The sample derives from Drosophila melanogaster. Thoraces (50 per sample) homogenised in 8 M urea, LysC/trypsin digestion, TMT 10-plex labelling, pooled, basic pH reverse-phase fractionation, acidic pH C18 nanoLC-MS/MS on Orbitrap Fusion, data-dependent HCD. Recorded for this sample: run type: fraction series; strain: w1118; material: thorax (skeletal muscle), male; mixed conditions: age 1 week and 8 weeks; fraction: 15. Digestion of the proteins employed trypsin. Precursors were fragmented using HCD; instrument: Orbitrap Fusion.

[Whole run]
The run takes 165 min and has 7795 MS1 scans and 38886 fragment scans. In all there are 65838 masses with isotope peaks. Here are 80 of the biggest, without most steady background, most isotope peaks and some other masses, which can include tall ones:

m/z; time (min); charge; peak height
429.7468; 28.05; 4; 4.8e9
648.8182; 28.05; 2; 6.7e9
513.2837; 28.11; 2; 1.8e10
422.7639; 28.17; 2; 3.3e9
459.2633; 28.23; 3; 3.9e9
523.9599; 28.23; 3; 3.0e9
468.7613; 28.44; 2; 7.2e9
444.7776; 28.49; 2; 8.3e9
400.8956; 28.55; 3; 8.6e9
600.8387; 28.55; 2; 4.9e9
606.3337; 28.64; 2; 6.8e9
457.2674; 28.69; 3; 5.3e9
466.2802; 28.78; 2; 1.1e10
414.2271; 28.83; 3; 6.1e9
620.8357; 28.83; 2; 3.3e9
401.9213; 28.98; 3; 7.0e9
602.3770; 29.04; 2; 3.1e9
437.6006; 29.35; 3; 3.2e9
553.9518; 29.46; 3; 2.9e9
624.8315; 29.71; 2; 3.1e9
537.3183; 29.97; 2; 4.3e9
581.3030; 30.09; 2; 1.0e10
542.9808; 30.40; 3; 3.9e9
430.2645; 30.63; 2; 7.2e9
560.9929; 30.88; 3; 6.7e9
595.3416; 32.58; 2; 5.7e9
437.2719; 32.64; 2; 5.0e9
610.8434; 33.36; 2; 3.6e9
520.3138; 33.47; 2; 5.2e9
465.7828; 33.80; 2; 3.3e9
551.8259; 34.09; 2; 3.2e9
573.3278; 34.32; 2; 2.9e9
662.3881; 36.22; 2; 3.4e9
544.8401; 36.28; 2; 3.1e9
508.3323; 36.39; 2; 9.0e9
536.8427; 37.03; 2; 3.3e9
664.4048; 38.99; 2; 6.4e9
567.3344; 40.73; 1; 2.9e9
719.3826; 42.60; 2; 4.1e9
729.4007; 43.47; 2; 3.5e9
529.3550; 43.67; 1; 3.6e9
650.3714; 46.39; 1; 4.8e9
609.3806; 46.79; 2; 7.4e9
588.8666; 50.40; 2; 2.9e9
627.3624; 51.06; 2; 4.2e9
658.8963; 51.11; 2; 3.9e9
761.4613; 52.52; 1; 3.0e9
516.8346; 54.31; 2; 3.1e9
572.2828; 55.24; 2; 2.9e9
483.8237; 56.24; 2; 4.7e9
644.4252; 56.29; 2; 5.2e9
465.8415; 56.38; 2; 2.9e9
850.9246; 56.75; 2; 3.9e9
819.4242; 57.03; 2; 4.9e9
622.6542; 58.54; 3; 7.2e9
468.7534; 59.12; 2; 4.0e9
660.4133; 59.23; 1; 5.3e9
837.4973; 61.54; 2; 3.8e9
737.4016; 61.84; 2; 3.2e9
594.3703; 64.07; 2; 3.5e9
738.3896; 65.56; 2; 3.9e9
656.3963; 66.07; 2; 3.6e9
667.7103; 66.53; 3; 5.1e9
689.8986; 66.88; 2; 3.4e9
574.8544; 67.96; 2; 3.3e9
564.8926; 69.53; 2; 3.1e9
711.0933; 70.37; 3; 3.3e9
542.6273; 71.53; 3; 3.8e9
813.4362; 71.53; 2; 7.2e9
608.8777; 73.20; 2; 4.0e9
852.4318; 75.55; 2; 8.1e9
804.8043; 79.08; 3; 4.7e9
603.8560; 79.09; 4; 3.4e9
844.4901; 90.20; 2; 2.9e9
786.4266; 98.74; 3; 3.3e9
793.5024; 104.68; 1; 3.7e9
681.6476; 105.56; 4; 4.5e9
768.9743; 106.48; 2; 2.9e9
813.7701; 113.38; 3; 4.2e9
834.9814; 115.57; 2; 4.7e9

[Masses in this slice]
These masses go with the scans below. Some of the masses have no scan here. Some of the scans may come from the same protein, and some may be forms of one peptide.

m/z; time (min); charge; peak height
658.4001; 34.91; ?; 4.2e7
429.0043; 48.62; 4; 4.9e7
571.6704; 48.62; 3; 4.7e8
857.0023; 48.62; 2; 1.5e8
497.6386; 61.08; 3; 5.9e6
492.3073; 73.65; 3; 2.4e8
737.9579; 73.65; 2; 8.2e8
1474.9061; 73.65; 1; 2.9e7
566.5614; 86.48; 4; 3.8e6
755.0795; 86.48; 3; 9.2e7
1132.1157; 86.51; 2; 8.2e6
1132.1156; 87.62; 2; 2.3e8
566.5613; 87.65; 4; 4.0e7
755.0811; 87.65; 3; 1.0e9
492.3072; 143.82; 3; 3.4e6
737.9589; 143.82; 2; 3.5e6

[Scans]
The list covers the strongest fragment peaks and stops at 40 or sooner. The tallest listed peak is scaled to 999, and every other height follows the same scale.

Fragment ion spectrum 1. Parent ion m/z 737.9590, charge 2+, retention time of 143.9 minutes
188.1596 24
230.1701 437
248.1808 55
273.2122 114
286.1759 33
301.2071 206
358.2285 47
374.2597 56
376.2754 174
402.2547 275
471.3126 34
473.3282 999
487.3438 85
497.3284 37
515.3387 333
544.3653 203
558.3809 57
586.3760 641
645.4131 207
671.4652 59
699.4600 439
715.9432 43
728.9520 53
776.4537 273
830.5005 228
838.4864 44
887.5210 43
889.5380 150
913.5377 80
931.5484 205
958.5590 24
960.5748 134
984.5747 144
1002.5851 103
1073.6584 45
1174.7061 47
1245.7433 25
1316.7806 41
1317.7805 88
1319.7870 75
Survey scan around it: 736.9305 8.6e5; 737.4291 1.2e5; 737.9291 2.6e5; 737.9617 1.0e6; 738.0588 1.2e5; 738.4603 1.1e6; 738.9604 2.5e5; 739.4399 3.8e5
Fragment annotation:
376.2754 y1+
473.3282 y2+
544.3653 y3+
645.4131 y4+
776.4537 y5+
889.5380 y6+
960.5748 y7+
1073.6584 y8+
1174.7061 y9+
301.2071 b1+
402.2547 b2+
515.3387 b3+
586.3760 b4+
699.4600 b5+
830.5005 b6+
931.5484 b7+
1002.5851 b8+
497.3284 b3-H2O+
913.5377 b7-H2O+
984.5747 b8-H2O+
273.2122 a1+
374.2597 a2+
487.3438 a3+
558.3809 a4+
671.4652 a5+
728.9520 precursor-H2O++
286.1759 internal TLA
230.1701 whole tag
First choice: [+229.1629]-ATLAIMTAPK[+229.1629] [99%]
Source protein: Bent, isoform F (bt, D1YSG0)

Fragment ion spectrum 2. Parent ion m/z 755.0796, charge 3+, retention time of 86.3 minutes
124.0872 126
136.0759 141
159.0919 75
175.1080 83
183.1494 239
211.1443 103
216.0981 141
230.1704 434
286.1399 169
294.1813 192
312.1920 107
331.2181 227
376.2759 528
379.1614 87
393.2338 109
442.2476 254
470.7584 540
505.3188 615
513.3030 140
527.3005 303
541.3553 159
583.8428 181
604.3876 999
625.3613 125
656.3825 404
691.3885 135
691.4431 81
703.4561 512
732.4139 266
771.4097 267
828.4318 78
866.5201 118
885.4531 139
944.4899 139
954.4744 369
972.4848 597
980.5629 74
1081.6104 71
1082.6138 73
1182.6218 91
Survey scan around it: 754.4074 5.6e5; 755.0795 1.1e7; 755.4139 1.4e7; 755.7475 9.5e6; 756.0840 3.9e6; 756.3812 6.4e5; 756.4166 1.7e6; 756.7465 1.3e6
Fragment annotation:
376.2759 y1+
505.3188 y2+
604.3876 y3+
703.4561 y4+
866.5201 y5+
980.5629 y6+
1081.6104 y7+
331.2181 b1+
541.3553 b3+
656.3825 b4+
771.4097 b5+
828.4318 b6+
885.4531 b7+
972.4848 b8+
1182.6218 b10+
294.1813 y3-NH3++
954.4744 b8-H2O+
944.4899 a8+
183.1494 internal PL-CO
211.1443 internal PL
216.0981 internal TN
312.1920 internal PIT
379.1614 internal TNY
136.0759 immonium Y
230.1704 whole tag
1082.6138 y7+ isotope
First choice: [+229.1629]-TPLDDGGSPITNYVVEK[+229.1629] [99%]
Source protein: Bent, isoform F (bt, D1YSG0)

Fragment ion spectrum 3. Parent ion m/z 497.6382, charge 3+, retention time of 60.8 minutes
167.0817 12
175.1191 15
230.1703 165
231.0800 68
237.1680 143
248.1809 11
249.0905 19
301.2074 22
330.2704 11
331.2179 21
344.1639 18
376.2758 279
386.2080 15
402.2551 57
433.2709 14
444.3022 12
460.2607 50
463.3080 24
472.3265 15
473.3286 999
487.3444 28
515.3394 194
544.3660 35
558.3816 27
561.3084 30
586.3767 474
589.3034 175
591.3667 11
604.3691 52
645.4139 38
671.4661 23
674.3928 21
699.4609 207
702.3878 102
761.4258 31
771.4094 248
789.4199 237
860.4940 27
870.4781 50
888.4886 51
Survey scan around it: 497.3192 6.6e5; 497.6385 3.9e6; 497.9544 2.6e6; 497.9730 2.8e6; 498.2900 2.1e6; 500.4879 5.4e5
Against scan 1, the neutral mass is about 15.99 Da heavier. Recurring here: that scan's b2+, b3+, b4+, b5+, y1+, y2+, y3+ and y4+.
Fragment annotation:
376.2758 y1+
473.3286 y2+
237.1680 y2++
544.3660 y3+
645.4139 y4+
301.2074 b1+
402.2551 b2+
515.3394 b3+
586.3767 b4+
699.4609 b5+
487.3444 a3+
558.3816 a4+
671.4661 a5+
231.0800 internal M[+15.9949]T-H2O
249.0905 internal M[+15.9949]T
230.1703 whole tag
First choice: [+229.1629]-ATLAIM[+15.9949]TAPK[+229.1629] [99%]
Source protein: Bent, isoform F (bt, D1YSG0)

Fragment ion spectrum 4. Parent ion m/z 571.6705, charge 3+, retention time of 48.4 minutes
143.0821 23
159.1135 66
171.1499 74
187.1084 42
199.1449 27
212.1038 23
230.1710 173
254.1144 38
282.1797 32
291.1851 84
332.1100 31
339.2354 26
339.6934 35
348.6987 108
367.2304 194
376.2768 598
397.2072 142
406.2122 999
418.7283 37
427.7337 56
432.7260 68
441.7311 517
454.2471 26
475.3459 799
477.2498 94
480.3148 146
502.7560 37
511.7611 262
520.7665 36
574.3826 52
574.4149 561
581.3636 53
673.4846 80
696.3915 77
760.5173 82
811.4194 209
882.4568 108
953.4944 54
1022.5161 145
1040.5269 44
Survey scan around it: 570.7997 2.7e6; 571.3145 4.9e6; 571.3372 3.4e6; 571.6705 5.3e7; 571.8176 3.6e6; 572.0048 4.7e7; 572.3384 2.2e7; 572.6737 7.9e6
Fragment annotation:
376.2768 y1+
475.3459 y2+
574.4149 y3+
673.4846 y4+
760.5173 y5+
367.2304 b1+
480.3148 b2+
581.3636 b3+
291.1851 b3++
696.3915 b4+
348.6987 b4++
811.4194 b5+
406.2122 b5++
882.4568 b6+
441.7311 b6++
953.4944 b7+
477.2498 b7++
1040.5269 b8+
520.7665 b8++
282.1797 b3-H2O++
339.6934 b4-H2O++
397.2072 b5-H2O++
432.7260 b6-H2O++
1022.5161 b8-H2O+
511.7611 b8-H2O++
339.2354 a1+
143.0821 internal AA
159.1135 internal SV-CO
171.1499 internal VV-CO
187.1084 internal SV
199.1449 internal VV
332.1100 internal TDD
230.1710 whole tag
First choice: [+229.1629]-HLTDDAASVVVK[+229.1629] [99%]
Source protein: Bent, isoform F (bt, D1YSG0)

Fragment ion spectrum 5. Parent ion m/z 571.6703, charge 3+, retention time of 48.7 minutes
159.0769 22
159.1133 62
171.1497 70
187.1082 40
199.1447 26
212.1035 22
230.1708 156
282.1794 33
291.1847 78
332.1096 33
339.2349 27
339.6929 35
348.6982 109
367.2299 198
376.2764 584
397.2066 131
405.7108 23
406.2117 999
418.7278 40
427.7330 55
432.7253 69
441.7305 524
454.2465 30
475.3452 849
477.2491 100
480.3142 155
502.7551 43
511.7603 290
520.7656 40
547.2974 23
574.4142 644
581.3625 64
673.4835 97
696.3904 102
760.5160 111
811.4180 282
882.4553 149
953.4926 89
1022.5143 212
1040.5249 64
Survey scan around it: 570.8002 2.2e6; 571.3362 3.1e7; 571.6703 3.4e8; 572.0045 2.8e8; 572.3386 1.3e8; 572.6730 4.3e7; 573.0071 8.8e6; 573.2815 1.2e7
Same precursor as scan 4 and at about the same time. The peaks in common include scan 4's b7++, b8+, b8++, y1+, y2+, y3+, y4+ and y5+.
Fragment annotation:
376.2764 y1+
475.3452 y2+
574.4142 y3+
673.4835 y4+
760.5160 y5+
367.2299 b1+
480.3142 b2+
581.3625 b3+
291.1847 b3++
696.3904 b4+
348.6982 b4++
811.4180 b5+
406.2117 b5++
882.4553 b6+
441.7305 b6++
953.4926 b7+
477.2491 b7++
1040.5249 b8+
520.7656 b8++
282.1794 b3-H2O++
339.6929 b4-H2O++
397.2066 b5-H2O++
432.7253 b6-H2O++
1022.5143 b8-H2O+
511.7603 b8-H2O++
339.2349 a1+
159.0769 internal AS
159.1133 internal SV-CO
171.1497 internal VV-CO
187.1082 internal SV
199.1447 internal VV
332.1096 internal TDD
230.1708 whole tag
First choice: [+229.1629]-HLTDDAASVVVK[+229.1629] [99%]
Source protein: Bent, isoform F (bt, D1YSG0)

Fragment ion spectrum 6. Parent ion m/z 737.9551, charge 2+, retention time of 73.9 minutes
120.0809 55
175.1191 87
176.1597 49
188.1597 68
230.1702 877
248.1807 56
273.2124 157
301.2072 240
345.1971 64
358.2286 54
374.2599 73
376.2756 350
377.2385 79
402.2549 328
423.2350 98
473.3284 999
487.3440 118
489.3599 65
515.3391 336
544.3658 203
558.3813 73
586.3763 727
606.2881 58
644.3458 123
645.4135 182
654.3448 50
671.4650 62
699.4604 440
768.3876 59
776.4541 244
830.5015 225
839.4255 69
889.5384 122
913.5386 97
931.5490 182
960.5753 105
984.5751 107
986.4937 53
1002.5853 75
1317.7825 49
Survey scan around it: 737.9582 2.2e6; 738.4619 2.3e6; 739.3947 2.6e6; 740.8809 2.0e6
The same precursor as scan 1, but 70 min earlier. The peaks in common include that scan's b8+, y1+, y2+, y3+, y4+, y5+, y6+ and y7+.
Fragment annotation:
376.2756 y1+
473.3284 y2+
544.3658 y3+
645.4135 y4+
776.4541 y5+
889.5384 y6+
960.5753 y7+
301.2072 b1+
402.2549 b2+
515.3391 b3+
586.3763 b4+
699.4604 b5+
830.5015 b6+
931.5490 b7+
1002.5853 b8+
913.5386 b7-H2O+
984.5751 b8-H2O+
273.2124 a1+
374.2599 a2+
487.3440 a3+
558.3813 a4+
671.4650 a5+
230.1702 whole tag
First choice: [+229.1629]-ATLAIMTAPK[+229.1629] [99%]
Source protein: Bent, isoform F (bt, D1YSG0)

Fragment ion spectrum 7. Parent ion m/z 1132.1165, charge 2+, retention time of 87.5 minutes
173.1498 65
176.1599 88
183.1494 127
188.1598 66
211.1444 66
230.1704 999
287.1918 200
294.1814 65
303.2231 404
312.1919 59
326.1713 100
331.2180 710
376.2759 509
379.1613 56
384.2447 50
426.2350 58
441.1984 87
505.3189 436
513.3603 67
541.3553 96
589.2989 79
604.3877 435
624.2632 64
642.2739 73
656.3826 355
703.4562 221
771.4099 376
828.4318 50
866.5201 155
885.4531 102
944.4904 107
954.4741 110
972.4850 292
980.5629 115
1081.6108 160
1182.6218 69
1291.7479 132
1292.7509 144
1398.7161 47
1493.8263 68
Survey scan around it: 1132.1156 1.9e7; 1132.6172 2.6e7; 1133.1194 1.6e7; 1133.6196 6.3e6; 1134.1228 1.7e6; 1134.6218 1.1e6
Same neutral mass as scan 2, at another charge. Shared peaks include that scan's b10+, y1+, y2+, y3+, y4+, y5+, y6+ and y7+.
Fragment annotation:
376.2759 y1+
505.3189 y2+
604.3877 y3+
703.4562 y4+
866.5201 y5+
980.5629 y6+
1081.6108 y7+
1291.7479 y9+
331.2180 b1+
541.3553 b3+
656.3826 b4+
771.4099 b5+
828.4318 b6+
885.4531 b7+
972.4850 b8+
1182.6218 b10+
954.4741 b8-H2O+
303.2231 a1+
513.3603 a3+
944.4904 a8+
183.1494 internal PL-CO
211.1444 internal PL
294.1814 internal PIT-H2O
312.1919 internal PIT
326.1713 internal PLD
379.1613 internal TNY
426.2350 internal PITN
441.1984 internal PLDD
589.2989 internal PITNY
230.1704 whole tag
1292.7509 y9+ isotope
First choice: [+229.1629]-TPLDDGGSPITNYVVEK[+229.1629] [99%]
Source protein: Bent, isoform F (bt, D1YSG0)

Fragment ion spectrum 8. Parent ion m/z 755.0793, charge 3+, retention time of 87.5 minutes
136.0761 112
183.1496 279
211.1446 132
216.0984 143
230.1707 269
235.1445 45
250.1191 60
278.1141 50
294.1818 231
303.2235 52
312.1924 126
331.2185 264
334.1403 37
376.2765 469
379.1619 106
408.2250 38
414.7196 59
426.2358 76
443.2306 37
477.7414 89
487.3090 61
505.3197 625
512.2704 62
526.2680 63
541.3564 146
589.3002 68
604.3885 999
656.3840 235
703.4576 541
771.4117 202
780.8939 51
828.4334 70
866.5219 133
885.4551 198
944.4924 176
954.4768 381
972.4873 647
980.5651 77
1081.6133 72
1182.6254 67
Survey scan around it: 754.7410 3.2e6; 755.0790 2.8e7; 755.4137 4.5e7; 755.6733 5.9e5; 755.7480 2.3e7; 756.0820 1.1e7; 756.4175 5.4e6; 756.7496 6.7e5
Same precursor as scan 2. The peaks in common include that scan's b10+, y1+, y2+, y3+, y4+, y5+, y6+ and y7+.
Fragment annotation:
376.2765 y1+
505.3197 y2+
604.3885 y3+
703.4576 y4+
866.5219 y5+
980.5651 y6+
1081.6133 y7+
331.2185 b1+
541.3564 b3+
656.3840 b4+
771.4117 b5+
828.4334 b6+
885.4551 b7+
972.4873 b8+
1182.6254 b10+
487.3090 y2-H2O+
294.1818 y3-NH3++
954.4768 b8-H2O+
303.2235 a1+
944.4924 a8+
183.1496 internal PL-CO
211.1446 internal PL
216.0984 internal TN
250.1191 internal NY-CO
278.1141 internal NY
312.1924 internal PIT
379.1619 internal TNY
426.2358 internal PITN
589.3002 internal PITNY
136.0761 immonium Y
230.1707 whole tag
First choice: [+229.1629]-TPLDDGGSPITNYVVEK[+229.1629] [99%]
Source protein: Bent, isoform F (bt, D1YSG0)

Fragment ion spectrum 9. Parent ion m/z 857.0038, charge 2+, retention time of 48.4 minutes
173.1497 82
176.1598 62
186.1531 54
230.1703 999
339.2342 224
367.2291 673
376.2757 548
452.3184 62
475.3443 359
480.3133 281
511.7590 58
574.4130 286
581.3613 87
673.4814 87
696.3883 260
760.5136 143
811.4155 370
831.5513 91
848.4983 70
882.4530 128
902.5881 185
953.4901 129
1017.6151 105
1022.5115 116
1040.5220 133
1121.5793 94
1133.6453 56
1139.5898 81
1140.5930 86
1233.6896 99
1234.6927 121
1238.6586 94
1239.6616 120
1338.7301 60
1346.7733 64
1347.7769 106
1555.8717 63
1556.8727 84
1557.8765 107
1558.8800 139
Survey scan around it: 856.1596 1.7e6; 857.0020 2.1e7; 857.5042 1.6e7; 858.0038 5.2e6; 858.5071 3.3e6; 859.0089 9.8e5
The same neutral mass as scan 4, at another charge and at about the same time. Shared peaks include that scan's b6+, b7+, b8+, y1+, y2+, y3+, y4+ and y5+.
Fragment annotation:
376.2757 y1+
475.3443 y2+
574.4130 y3+
673.4814 y4+
760.5136 y5+
831.5513 y6+
902.5881 y7+
1017.6151 y8+
1233.6896 y10+
1346.7733 y11+
367.2291 b1+
480.3133 b2+
581.3613 b3+
696.3883 b4+
811.4155 b5+
882.4530 b6+
953.4901 b7+
1040.5220 b8+
1139.5898 b9+
1238.6586 b10+
1022.5115 b8-H2O+
511.7590 b8-H2O++
1121.5793 b9-H2O+
339.2342 a1+
452.3184 a2+
230.1703 whole tag
1140.5930 b9+ isotope
1234.6927 y10+ isotope
1239.6616 b10+ isotope
First choice: [+229.1629]-HLTDDAASVVVK[+229.1629] [99%]
Source protein: Bent, isoform F (bt, D1YSG0)

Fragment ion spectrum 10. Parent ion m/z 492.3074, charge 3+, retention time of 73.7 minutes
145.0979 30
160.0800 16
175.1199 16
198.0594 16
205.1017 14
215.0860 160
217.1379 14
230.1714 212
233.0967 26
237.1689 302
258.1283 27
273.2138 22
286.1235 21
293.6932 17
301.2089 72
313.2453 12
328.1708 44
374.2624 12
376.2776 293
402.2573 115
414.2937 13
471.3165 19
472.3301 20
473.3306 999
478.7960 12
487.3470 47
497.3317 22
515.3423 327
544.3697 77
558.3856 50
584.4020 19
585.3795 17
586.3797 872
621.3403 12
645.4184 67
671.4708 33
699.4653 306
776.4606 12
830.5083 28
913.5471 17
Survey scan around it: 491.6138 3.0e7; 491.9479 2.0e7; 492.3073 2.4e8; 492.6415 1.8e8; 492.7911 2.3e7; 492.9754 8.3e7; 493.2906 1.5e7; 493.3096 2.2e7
The same neutral mass as scan 1, at another charge, but 70 min earlier. Recurring here: that scan's b4+, b5+, b6+, y1+, y2+, y3+, y4+ and y5+.
Fragment annotation:
376.2776 y1+
473.3306 y2+
237.1689 y2++
544.3697 y3+
645.4184 y4+
776.4606 y5+
301.2089 b1+
402.2573 b2+
515.3423 b3+
586.3797 b4+
699.4653 b5+
830.5083 b6+
497.3317 b3-H2O+
913.5471 b7-H2O+
273.2138 a1+
374.2624 a2+
487.3470 a3+
558.3856 a4+
671.4708 a5+
205.1017 internal MT-CO
215.0860 internal MT-H2O
233.0967 internal MT
230.1714 whole tag
First choice: [+229.1629]-ATLAIMTAPK[+229.1629] [99%]
Source protein: Bent, isoform F (bt, D1YSG0)

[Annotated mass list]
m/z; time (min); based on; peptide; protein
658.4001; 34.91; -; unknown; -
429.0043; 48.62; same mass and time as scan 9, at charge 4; [+229.1629]-HLTDDAASVVVK[+229.1629]; Bent, isoform F (D1YSG0)
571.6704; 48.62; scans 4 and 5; [+229.1629]-HLTDDAASVVVK[+229.1629]; Bent, isoform F (D1YSG0)
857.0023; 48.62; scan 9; [+229.1629]-HLTDDAASVVVK[+229.1629]; Bent, isoform F (D1YSG0)
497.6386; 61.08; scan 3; [+229.1629]-ATLAIM[+15.9949]TAPK[+229.1629]; Bent, isoform F (D1YSG0)
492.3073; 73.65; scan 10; [+229.1629]-ATLAIMTAPK[+229.1629]; Bent, isoform F (D1YSG0)
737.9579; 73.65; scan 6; [+229.1629]-ATLAIMTAPK[+229.1629]; Bent, isoform F (D1YSG0)
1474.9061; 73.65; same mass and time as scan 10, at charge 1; [+229.1629]-ATLAIMTAPK[+229.1629]; Bent, isoform F (D1YSG0)
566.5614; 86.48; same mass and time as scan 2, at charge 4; [+229.1629]-TPLDDGGSPITNYVVEK[+229.1629]; Bent, isoform F (D1YSG0)
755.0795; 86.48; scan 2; [+229.1629]-TPLDDGGSPITNYVVEK[+229.1629]; Bent, isoform F (D1YSG0)
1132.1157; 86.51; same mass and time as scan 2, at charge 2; [+229.1629]-TPLDDGGSPITNYVVEK[+229.1629]; Bent, isoform F (D1YSG0)
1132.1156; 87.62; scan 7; [+229.1629]-TPLDDGGSPITNYVVEK[+229.1629]; Bent, isoform F (D1YSG0)
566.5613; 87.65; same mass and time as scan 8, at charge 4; [+229.1629]-TPLDDGGSPITNYVVEK[+229.1629]; Bent, isoform F (D1YSG0)
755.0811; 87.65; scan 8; [+229.1629]-TPLDDGGSPITNYVVEK[+229.1629]; Bent, isoform F (D1YSG0)
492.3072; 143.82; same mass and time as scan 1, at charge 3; [+229.1629]-ATLAIMTAPK[+229.1629]; Bent, isoform F (D1YSG0)
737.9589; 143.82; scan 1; [+229.1629]-ATLAIMTAPK[+229.1629]; Bent, isoform F (D1YSG0)

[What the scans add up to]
- Scans 1, 2, 3, 4, 5, 6, 7, 8, 9 and 10: 3 peptides of Bent, isoform F (bt, D1YSG0). These scans cover residues 6610-6621, 6973-6989 and 7733-7742 of its 8933 residues.